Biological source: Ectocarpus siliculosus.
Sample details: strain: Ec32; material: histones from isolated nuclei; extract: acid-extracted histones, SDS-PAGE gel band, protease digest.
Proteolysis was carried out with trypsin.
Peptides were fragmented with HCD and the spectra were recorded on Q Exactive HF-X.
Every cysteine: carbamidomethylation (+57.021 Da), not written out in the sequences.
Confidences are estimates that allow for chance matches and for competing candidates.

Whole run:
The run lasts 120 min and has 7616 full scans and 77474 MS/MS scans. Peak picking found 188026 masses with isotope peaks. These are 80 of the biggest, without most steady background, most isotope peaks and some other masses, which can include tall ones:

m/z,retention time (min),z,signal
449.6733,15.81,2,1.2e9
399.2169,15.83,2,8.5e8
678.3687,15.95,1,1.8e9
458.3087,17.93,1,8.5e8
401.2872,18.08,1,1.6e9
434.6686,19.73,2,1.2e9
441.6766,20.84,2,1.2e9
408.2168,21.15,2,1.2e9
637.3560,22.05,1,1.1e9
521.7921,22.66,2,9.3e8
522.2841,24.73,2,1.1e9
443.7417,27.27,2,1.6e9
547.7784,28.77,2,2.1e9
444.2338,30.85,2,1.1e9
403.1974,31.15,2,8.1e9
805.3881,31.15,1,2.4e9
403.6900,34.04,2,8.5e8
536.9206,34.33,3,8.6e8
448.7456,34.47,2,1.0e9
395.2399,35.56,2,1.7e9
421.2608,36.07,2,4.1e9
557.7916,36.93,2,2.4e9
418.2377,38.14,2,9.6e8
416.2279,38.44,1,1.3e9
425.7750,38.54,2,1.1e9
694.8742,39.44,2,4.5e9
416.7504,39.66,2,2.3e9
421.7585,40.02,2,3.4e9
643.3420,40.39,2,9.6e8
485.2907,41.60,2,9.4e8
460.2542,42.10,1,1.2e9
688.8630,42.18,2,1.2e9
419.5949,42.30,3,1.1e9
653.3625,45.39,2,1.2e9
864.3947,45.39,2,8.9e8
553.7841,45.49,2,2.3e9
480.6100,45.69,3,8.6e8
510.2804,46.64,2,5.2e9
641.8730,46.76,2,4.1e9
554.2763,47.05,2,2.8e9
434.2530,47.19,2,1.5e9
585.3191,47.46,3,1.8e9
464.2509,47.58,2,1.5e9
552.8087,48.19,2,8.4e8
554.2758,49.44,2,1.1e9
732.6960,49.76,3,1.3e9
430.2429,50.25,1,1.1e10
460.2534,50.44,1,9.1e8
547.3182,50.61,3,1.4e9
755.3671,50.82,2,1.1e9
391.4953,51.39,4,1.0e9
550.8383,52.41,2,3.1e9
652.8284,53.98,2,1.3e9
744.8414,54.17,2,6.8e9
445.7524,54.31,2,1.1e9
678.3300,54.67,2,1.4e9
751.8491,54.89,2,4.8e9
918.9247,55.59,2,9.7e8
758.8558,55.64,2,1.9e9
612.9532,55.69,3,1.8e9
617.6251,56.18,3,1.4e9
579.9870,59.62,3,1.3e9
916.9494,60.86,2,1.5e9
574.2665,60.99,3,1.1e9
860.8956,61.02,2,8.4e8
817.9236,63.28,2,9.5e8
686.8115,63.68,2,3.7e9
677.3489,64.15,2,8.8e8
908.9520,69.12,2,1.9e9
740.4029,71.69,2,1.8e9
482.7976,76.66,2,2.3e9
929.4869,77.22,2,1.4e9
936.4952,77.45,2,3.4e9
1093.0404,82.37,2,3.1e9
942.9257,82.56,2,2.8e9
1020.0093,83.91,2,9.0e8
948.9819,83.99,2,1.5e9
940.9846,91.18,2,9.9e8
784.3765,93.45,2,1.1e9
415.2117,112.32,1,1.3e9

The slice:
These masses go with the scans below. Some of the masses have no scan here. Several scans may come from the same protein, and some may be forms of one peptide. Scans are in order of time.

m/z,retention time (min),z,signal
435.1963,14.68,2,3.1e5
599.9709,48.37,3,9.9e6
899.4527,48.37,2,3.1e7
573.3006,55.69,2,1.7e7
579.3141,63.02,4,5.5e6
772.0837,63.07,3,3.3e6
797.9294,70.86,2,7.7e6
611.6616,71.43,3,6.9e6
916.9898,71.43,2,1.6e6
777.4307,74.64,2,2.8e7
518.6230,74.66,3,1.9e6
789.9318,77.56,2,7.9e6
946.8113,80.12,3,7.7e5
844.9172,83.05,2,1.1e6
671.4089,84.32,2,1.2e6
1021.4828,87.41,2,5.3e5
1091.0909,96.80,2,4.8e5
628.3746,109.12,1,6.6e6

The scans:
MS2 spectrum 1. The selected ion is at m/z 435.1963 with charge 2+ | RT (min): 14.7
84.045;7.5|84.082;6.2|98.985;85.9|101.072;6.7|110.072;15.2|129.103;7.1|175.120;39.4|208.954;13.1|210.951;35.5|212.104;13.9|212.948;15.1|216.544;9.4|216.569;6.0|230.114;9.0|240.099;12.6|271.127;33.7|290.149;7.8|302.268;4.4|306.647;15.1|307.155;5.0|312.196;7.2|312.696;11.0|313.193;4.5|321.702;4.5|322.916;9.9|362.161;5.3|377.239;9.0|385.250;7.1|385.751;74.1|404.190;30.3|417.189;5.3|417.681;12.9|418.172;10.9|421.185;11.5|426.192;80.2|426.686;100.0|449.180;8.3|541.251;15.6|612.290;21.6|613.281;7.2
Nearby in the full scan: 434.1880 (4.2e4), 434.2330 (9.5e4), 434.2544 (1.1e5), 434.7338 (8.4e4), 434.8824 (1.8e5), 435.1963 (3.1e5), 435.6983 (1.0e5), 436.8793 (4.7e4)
Fragment annotation: 84.05 [imm E-H2O], 101.07 [a1], 110.07 [imm H], 175.12 [y1], 230.11 [a2], 240.10 [b2-H2O], 271.13 [y4 2+], 290.15 [y2], 306.65 [y5 2+], 362.16 [y6-H2O 2+], 404.19 [y3], 426.19 [p-H2O 2+], 426.69 [p-NH3 2+], 449.18 [b4-NH3], 541.25 [y4], 612.29 [y5]
Plausible peptides:
#1 QEAHNDR | almost certain, 99%

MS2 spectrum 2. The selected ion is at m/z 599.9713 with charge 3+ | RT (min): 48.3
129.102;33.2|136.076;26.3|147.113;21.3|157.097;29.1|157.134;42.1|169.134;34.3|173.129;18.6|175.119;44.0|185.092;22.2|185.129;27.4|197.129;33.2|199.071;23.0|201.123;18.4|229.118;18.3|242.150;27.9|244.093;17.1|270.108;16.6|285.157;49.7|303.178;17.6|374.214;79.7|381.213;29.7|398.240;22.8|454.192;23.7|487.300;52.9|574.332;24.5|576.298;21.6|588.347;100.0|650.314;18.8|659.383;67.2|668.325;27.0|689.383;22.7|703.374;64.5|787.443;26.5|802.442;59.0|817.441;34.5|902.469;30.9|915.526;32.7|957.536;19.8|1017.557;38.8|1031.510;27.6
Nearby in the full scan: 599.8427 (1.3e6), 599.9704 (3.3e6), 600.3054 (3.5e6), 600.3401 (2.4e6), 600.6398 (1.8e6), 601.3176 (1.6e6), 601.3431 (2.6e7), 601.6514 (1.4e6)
Fragment annotation: 157.13 [int IA-CO], 169.13 [int PV-CO], 175.12 [y1], 185.09 [int PS], 185.13 [int IA], 197.13 [int PV], 199.07 [b2-H2O], 201.12 [int VE-CO], 229.12 [int VE], 244.09 [int DQ], 270.11 [b3-H2O], 303.18 [y2], 374.21 [y3], 381.21 [int PSPV], 454.19 [b5-H2O], 487.30 [y4], 588.35 [y5], 650.31 [b7-H2O], 659.38 [y6], 668.33 [b7], 787.44 [y7], 902.47 [y8], 1031.51 [y9]
Plausible peptides:
#1 ESAPSPVVEDQATIAQR | almost certain, 99%
Further peaks fit a co-eluting peptide: VGQLVESLQAR (2+, m/z 600.34): 157.10 [b2], 285.16 [b3], 398.24 [b4], 574.33 [y5], 703.37 [y6], 802.44 [y7], 915.53 [y8]

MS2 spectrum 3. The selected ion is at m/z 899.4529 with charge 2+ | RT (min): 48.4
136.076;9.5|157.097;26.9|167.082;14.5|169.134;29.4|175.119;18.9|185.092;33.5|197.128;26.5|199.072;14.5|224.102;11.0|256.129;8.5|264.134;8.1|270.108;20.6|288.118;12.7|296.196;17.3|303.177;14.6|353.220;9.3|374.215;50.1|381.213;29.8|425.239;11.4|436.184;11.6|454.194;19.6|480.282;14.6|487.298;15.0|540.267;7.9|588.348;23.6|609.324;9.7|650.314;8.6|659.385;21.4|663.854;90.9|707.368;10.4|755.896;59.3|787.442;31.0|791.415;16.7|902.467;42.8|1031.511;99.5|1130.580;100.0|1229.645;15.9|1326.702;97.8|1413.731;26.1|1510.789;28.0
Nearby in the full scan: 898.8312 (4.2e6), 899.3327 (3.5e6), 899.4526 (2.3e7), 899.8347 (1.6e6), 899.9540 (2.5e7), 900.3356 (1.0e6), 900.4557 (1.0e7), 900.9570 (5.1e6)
The same neutral mass as scan 2, at another charge and at about the same time. Shared peaks include that scan's y2, y3, y4, y5, y6, y7, y8 and y9.
Fragment annotation: 157.10 [int PS-CO], 167.08 [int PS-H2O], 169.13 [int PV-CO], 175.12 [y1], 185.09 [int PS], 197.13 [int PV], 199.07 [b2-H2O], 256.13 [int SAP], 270.11 [b3-H2O], 288.12 [b3], 296.20 [int PVV], 303.18 [y2], 374.22 [y3], 381.21 [int PSPV], 425.24 [int PVVE], 454.19 [b5-H2O], 480.28 [int PSPVV], 487.30 [y4], 540.27 [int PVVED], 588.35 [y5], 609.32 [int PSPVVE], 650.31 [b7-H2O], 659.39 [y6], 663.85 [y12 2+], 707.37 [y13 2+], 755.90 [y14 2+], 787.44 [y7], 791.42 [y15 2+], 902.47 [y8], 1031.51 [y9], 1130.58 [y10], 1229.65 [y11], 1326.70 [y12], 1413.73 [y13], 1510.79 [y14]
Plausible peptides:
#1 ESAPSPVVEDQATIAQR | almost certain, 99%

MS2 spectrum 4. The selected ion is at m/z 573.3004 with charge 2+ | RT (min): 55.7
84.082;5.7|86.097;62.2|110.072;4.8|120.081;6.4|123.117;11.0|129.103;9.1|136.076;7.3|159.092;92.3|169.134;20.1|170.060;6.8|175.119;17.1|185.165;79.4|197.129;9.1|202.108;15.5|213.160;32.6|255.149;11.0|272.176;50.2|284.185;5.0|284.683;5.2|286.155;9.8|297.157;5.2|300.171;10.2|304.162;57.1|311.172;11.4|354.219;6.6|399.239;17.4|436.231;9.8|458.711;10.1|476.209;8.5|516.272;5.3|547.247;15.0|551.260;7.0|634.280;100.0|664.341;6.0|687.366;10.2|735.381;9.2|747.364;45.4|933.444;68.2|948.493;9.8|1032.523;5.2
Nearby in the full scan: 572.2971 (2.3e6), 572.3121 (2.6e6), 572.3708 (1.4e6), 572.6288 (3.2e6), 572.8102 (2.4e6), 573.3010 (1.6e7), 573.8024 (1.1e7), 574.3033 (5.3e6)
Fragment annotation: 86.10 [imm L/I], 159.09 [imm W], 175.12 [y1], 185.17 [a2], 213.16 [b2], 272.18 [int WI-CO], 286.16 [y2-H2O], 300.17 [int WI], 304.16 [y2], 399.24 [b3], 458.71 [y8-NH3 2+], 476.21 [y4], 547.25 [y5], 634.28 [y6], 747.36 [y7], 933.44 [y8]
Plausible peptides:
#1 IVWISAGDER | almost certain, 99%

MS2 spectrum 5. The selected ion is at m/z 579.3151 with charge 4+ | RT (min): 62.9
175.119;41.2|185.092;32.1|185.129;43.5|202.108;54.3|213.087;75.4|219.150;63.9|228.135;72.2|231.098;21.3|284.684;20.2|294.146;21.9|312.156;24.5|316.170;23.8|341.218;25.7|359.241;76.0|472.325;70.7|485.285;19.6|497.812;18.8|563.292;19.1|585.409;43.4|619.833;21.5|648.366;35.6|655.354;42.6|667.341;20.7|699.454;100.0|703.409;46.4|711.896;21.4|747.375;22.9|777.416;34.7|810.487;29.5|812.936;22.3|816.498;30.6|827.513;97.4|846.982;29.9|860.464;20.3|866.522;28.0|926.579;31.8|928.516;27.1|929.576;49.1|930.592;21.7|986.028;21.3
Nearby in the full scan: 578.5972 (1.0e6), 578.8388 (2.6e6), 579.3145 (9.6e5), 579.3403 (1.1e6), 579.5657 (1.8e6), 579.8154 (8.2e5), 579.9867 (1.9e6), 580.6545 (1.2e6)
Fragment annotation: 219.15 [a2], 497.81 [y9 2+], 648.37 [y11 2+], 846.98 [y16 2+], 866.52 [y8], 928.52 [y17 2+], 986.03 [y18 2+]
Plausible peptides:
#1 FVPDYGGALVWDKPLRQPGAK | highly likely, 90%
Further peaks fit a co-eluting peptide: ETVQNLIALR (2+, m/z 578.84): 175.12 [y1], 231.10 [b2], 359.24 [y3], 472.33 [y4], 585.41 [y5], 699.45 [y6], 827.51 [y7], 926.58 [y8]

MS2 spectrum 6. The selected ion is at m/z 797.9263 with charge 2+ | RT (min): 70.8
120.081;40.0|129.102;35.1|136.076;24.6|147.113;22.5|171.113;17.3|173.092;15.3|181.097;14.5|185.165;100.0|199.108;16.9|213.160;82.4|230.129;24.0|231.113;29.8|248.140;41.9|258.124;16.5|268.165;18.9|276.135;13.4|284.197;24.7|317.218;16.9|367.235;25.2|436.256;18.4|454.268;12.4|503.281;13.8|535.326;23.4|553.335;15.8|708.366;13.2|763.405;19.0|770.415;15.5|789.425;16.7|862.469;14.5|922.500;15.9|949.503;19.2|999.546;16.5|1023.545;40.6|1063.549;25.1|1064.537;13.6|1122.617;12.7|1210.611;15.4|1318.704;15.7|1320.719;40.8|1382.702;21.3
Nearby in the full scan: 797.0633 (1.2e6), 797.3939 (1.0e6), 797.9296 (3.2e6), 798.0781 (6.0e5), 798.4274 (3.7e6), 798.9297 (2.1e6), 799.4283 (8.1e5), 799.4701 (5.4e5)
Fragment annotation: 120.08 [imm F], 129.10 [y1-H2O], 147.11 [y1], 171.11 [int VA], 173.09 [int AT], 185.17 [a2], 213.16 [b2], 284.20 [b3], 317.22 [y3], 367.24 [b4-H2O], 503.28 [y5], 763.41 [y7], 789.43 [p-NH3 2+], 862.47 [y8], 949.50 [y9], 999.55 [y10-CH4SO], 1063.55 [y10], 1210.61 [y11], 1318.70 [y13-CH4SO], 1382.70 [y13]
Plausible peptides:
#1 IVATFNSVM(ox)LADGLK | almost certain, 99%

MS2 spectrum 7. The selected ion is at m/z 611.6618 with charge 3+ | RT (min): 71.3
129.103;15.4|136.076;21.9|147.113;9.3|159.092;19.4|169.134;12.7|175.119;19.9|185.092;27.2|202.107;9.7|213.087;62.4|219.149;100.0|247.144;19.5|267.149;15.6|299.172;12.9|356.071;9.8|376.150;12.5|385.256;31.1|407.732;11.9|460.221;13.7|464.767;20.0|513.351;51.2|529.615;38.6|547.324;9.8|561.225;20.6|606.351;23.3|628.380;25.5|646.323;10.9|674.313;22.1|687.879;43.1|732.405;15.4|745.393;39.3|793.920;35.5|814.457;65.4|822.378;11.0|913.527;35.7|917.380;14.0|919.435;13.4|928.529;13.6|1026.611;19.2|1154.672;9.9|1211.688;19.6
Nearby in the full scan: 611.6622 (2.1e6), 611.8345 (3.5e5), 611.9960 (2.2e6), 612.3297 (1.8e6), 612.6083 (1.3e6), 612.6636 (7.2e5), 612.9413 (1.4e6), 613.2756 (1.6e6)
Compared with scan 5, the neutral mass is about 481.27 Da lighter. Shifted by that mass, divided by the ion's charge: that scan's y8 to 385.26 (y3 here), y11 2+ to 407.73 (y6 2+ here), y16 2+ to 606.35 (y11 2+ here), y17 2+ to 687.88 (y12 2+ here), y18 2+ to 745.39 (y13 2+ here).
Fragment annotation: 136.08 [imm Y], 159.09 [imm W], 175.12 [y1], 185.09 [int PD-CO], 213.09 [int PD], 219.15 [a2], 247.14 [b2], 299.17 [int GGAL], 376.15 [int PDY], 385.26 [y3], 407.73 [y6 2+], 513.35 [y4], 529.62 [y14 3+], 606.35 [y11 2+], 628.38 [y5], 687.88 [y12 2+], 745.39 [y13 2+], 793.92 [y14 2+], 814.46 [y6], 913.53 [y7], 1026.61 [y8], 1154.67 [y10], 1211.69 [y11]
Plausible peptides:
#1 FVPDYGGALVWDKPLR | almost certain, 99%

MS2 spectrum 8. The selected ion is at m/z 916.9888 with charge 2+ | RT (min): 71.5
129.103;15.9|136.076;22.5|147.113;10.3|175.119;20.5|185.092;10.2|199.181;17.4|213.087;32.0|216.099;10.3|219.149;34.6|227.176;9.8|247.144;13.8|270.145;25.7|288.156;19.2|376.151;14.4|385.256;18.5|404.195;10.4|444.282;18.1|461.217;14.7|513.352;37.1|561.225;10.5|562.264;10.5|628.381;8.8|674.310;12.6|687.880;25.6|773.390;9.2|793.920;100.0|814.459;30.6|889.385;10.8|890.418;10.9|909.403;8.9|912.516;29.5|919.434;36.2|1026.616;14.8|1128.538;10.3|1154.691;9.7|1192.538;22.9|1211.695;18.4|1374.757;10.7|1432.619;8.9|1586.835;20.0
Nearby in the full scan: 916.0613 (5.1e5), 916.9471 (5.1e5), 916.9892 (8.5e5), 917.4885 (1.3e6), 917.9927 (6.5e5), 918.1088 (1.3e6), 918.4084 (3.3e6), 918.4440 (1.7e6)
The same neutral mass as scan 7, at another charge and at about the same time. Recurring here: that scan's y3, y4, y5, y6, y8, y11, y12 2+ and y14 2+.
Fragment annotation: 136.08 [imm Y], 175.12 [y1], 185.09 [int PD-CO], 213.09 [int PD], 219.15 [a2], 247.14 [b2], 376.15 [int PDY], 385.26 [y3], 513.35 [y4], 628.38 [y5], 687.88 [y12 2+], 773.39 [b14 2+], 793.92 [y14 2+], 814.46 [y6], 1026.62 [y8], 1211.70 [y11], 1374.76 [y12], 1586.84 [y14]
Plausible peptides:
#1 FVPDYGGALVWDKPLR | almost certain, 99%

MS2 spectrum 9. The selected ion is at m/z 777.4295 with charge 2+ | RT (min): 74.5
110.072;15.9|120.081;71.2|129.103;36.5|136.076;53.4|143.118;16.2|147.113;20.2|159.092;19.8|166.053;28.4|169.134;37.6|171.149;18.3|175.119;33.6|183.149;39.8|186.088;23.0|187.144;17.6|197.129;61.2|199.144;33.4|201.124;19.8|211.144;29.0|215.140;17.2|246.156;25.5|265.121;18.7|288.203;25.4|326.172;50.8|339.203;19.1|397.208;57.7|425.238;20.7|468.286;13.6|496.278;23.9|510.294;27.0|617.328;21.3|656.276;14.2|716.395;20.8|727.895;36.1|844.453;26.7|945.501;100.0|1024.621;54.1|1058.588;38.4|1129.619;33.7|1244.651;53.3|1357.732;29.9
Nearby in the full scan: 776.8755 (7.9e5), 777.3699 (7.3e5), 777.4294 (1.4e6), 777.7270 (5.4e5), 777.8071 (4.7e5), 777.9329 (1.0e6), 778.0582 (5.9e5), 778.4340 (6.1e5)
Fragment annotation: 169.13 [a2], 175.12 [y1], 183.15 [int PL-CO], 187.14 [int IT-CO], 197.13 [b2], 211.14 [int PL], 215.14 [int IT], 246.16 [y2], 326.17 [int PLD], 397.21 [int PLDA], 425.24 [b4], 496.28 [b5], 510.29 [int PLDAI], 617.33 [y5], 716.40 [y6], 727.90 [y13 2+], 844.45 [y7], 945.50 [y8], 1058.59 [y9], 1129.62 [y10], 1244.65 [y11], 1357.73 [y12]
Plausible peptides:
#1 VPLDAITQVELEAR | almost certain, 99%

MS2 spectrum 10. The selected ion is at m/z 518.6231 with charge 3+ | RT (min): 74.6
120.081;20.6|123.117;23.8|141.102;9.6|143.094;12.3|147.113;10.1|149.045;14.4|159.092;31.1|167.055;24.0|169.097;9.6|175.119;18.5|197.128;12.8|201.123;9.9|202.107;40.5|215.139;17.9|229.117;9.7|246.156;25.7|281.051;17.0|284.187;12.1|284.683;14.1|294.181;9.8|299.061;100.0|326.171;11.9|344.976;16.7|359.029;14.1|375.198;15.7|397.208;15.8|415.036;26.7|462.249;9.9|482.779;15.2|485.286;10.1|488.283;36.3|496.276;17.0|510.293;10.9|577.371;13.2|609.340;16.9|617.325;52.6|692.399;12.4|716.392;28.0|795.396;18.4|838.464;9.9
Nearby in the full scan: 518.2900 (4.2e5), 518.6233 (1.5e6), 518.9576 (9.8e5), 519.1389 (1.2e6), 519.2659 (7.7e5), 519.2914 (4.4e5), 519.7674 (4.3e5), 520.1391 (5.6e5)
Same neutral mass as scan 9, at another charge and at about the same time. The peaks in common include that scan's b2, b5, y1, y2, y5 and y6.
Fragment annotation: 175.12 [y1], 197.13 [b2], 246.16 [y2], 326.17 [int PLD], 375.20 [y3], 397.21 [int PLDA], 488.28 [y4], 496.28 [b5], 510.29 [int PLDAI], 617.33 [y5], 692.40 [b7-H2O], 716.39 [y6], 838.46 [b8]
Plausible peptides:
#1 VPLDAITQVELEAR | almost certain, 99%

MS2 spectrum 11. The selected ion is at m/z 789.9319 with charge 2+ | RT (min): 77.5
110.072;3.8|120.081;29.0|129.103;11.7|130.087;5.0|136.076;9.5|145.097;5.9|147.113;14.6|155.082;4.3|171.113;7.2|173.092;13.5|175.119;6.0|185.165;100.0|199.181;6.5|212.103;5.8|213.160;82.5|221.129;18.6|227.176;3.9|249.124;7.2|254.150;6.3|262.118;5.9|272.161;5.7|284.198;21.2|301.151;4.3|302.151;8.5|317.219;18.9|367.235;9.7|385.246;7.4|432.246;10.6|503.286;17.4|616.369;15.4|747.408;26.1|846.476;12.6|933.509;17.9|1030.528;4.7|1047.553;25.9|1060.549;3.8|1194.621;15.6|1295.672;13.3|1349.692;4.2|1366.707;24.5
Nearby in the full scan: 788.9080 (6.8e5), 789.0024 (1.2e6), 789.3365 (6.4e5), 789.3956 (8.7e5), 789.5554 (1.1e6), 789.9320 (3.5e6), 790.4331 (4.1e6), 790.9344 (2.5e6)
Relative to scan 6, this peptide measures about 15.99 Da lighter. Recurring here: scan 6's b2, b3, y1, y3 and y5. Moved by the same mass: that scan's y7 to 747.41, y8 to 846.48, y9 to 933.51, y10 to 1047.55, y11 to 1194.62.
Fragment annotation: 120.08 [imm F], 129.10 [y1-H2O], 130.09 [y1-NH3], 145.10 [int AT-CO], 147.11 [y1], 155.08 [int AT-H2O], 171.11 [int VA], 173.09 [int AT], 185.17 [a2], 213.16 [b2], 221.13 [int TF-CO], 249.12 [int TF], 254.15 [int VAT-H2O], 262.12 [int FN], 272.16 [int VAT], 284.20 [b3], 301.15 [int NSV], 317.22 [y3], 367.24 [b4-H2O], 385.25 [b4], 432.25 [y4], 503.29 [y5], 616.37 [y6], 747.41 [y7], 846.48 [y8], 933.51 [y9], 1030.53 [y10-NH3], 1047.55 [y10], 1194.62 [y11], 1295.67 [y12], 1349.69 [y13-NH3], 1366.71 [y13]
Plausible peptides:
#1 IVATFNSVMLADGLK | almost certain, 99%

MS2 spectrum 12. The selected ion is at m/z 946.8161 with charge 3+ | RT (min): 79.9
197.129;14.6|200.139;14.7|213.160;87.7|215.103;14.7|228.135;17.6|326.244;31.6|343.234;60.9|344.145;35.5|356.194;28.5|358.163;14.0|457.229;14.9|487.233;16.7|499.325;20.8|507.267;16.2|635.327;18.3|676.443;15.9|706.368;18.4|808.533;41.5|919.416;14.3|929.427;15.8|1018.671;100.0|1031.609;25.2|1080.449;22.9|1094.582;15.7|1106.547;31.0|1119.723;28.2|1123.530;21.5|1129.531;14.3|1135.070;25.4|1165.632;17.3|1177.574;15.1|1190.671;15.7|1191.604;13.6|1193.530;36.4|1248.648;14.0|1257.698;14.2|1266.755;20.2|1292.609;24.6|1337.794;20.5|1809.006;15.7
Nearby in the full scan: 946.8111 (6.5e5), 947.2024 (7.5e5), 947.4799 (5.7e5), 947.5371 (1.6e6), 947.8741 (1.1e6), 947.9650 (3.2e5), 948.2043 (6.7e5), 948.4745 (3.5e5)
Fragment annotation: 200.14 [a3], 228.14 [b3], 1094.58 [b20 2+]
Plausible peptides:
#1 GLGVSNLFHFFLLQSEGGKRESMER | less likely, 30%

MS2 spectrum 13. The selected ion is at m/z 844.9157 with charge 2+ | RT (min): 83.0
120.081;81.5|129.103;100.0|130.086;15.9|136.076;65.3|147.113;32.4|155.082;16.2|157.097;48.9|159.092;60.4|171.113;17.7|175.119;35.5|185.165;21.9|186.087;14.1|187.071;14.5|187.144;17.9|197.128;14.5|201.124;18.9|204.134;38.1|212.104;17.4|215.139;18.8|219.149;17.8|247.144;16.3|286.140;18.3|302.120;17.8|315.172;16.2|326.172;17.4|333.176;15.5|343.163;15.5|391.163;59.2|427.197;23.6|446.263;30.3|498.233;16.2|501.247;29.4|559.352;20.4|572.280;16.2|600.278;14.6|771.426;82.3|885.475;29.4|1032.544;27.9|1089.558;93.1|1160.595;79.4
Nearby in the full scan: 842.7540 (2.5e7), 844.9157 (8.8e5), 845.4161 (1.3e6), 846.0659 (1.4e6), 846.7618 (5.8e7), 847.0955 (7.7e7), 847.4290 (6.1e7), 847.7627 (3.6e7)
Fragment annotation: 120.08 [imm F], 129.10 [a2], 130.09 [y1-NH3], 147.11 [y1], 157.10 [b2], 159.09 [imm W], 187.07 [int EG], 204.13 [y2], 212.10 [int NP], 286.14 [b3], 326.17 [int PDL], 333.18 [y3], 343.16 [b4], 446.26 [y4], 559.35 [y5], 572.28 [a6], 600.28 [b6], 771.43 [y7], 885.48 [y8], 1032.54 [y9], 1089.56 [y10], 1160.60 [y11]
Plausible peptides:
#1 GVEGWAGFNPDLLEGK | almost certain, 99%

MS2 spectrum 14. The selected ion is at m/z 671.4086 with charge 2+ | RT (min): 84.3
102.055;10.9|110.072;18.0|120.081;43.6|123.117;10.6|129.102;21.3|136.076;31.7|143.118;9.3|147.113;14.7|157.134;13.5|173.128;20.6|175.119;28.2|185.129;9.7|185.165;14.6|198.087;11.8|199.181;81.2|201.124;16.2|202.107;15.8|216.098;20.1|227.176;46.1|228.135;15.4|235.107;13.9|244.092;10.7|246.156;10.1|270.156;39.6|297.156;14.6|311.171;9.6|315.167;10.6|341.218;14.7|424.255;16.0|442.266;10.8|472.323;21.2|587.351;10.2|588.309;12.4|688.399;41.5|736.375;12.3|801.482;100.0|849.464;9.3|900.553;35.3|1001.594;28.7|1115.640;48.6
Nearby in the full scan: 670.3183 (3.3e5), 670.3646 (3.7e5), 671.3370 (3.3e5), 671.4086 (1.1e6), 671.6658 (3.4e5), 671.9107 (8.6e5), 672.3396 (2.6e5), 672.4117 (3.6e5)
Fragment annotation: 157.13 [int IA-CO], 173.13 [int TV-CO], 175.12 [y1], 185.13 [int IA], 198.09 [int NT-H2O], 199.18 [a2], 201.12 [int TV], 216.10 [int NT], 227.18 [b2], 228.14 [int LN], 246.16 [y2], 297.16 [int NTV-H2O], 315.17 [int NTV], 341.22 [b3], 424.26 [b4-H2O], 442.27 [b4], 472.32 [y4], 587.35 [y5], 688.40 [y6], 801.48 [y7], 900.55 [y8], 1001.59 [y9], 1115.64 [y10]
Plausible peptides:
#1 ILNTVLTDLIAR | almost certain, 99%

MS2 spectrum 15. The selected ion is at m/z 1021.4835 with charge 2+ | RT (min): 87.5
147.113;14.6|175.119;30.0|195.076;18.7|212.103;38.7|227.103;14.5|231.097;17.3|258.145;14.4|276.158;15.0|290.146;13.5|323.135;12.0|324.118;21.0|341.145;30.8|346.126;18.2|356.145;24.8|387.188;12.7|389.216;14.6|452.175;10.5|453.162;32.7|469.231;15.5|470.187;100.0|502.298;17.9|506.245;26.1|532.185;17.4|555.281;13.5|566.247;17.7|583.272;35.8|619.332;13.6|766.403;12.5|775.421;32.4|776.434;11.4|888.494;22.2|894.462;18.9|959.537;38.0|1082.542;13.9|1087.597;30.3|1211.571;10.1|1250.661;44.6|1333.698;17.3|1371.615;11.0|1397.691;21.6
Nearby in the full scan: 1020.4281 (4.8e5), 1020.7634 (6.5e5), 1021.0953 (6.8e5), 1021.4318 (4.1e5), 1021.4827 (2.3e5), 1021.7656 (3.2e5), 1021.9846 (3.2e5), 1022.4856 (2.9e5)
Fragment annotation: 175.12 [y1], 231.10 [b2], 290.15 [y2], 346.13 [b3], 389.22 [y3], 502.30 [y4], 532.19 [b5], 775.42 [y6], 888.49 [y7], 959.54 [y8], 1087.60 [y9], 1250.66 [y10], 1333.70 [y11-CH4SO], 1397.69 [y11]
Plausible peptides:
#1 TEDADLM(ox)YQAICILVDR | almost certain, 99%

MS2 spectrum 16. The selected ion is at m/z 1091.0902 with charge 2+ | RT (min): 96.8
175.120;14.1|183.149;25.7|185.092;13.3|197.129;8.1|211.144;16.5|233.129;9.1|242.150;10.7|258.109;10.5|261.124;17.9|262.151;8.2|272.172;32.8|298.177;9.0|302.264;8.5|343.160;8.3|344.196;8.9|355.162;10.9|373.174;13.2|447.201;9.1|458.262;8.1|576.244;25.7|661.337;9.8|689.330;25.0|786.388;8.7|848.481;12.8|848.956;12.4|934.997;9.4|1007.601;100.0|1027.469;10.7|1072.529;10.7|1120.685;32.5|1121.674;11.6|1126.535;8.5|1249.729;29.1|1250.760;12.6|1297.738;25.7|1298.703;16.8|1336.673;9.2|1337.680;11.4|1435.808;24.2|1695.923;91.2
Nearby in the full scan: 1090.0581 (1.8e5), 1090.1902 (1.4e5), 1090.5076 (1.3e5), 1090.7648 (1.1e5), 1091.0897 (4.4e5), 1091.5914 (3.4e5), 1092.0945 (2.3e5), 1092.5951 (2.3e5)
Fragment annotation: 175.12 [y1], 183.15 [int PI-CO], 185.09 [int SP], 197.13 [int VP], 211.14 [int PI], 233.13 [int PY-CO], 242.15 [int QL], 258.11 [b3-H2O], 261.12 [int PY], 272.17 [y2], 298.18 [int SPI], 355.16 [b4-H2O], 373.17 [b4], 447.20 [int PYW], 576.24 [int PYWE], 689.33 [int PYWEL], 786.39 [int PIPYWE], 1007.60 [y9], 1120.69 [y10], 1249.73 [y11], 1435.81 [y12], 1695.92 [y14]
Plausible peptides:
#1 STSPIPYWELPLANQLVPR | highly likely, 90%

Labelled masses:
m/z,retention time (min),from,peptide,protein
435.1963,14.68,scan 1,QEAHNDR,Uncharacterized protein (D7G251)
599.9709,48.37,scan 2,ESAPSPVVEDQATIAQR,Uncharacterized protein (D7G251)
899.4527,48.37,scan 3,ESAPSPVVEDQATIAQR,Uncharacterized protein (D7G251)
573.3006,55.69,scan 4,IVWISAGDER,Uncharacterized protein (D7G251)
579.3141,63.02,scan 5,FVPDYGGALVWDKPLRQPGAK,Uncharacterized protein (D7G251)
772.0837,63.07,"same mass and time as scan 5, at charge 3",FVPDYGGALVWDKPLRQPGAK,Uncharacterized protein (D7G251)
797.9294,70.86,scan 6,IVATFNSVM(ox)LADGLK,Uncharacterized protein (D7G251)
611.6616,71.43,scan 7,FVPDYGGALVWDKPLR,Uncharacterized protein (D7G251)
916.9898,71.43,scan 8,FVPDYGGALVWDKPLR,Uncharacterized protein (D7G251)
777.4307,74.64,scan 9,VPLDAITQVELEAR,Uncharacterized protein (D7G251)
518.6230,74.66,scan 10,VPLDAITQVELEAR,Uncharacterized protein (D7G251)
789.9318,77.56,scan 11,IVATFNSVMLADGLK,Uncharacterized protein (D7G251)
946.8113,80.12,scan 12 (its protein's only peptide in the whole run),GLGVSNLFHFFLLQSEGGKRESMER (only a guess),"EF-hand domain-containing protein (D7G5R3), if the peptide is right (rests on one peptide)"
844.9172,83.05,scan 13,GVEGWAGFNPDLLEGK,CYP97F4
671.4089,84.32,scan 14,ILNTVLTDLIAR,CYP97F4
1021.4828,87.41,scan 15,TEDADLM(ox)YQAICILVDR,Uncharacterized protein (D7G251)
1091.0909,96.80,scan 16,STSPIPYWELPLANQLVPR,CYP97F4
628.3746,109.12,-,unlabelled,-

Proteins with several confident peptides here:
- Scans 1, 2, 3, 4, 5, 6, 7, 8, 9, 10, 11 and 15: 8 peptides of Uncharacterized protein (Esi_0465_0003, D7G251). These scans cover residues 49-65, 68-89, 108-128, 132-155 and 163-179 of its 182 residues.
- Scans 13, 14 and 16: 3 peptides of Cytochrome P450 (CYP97F4, D7G595). These scans cover residues 234-252, 262-273 and 454-469 of its 574 residues.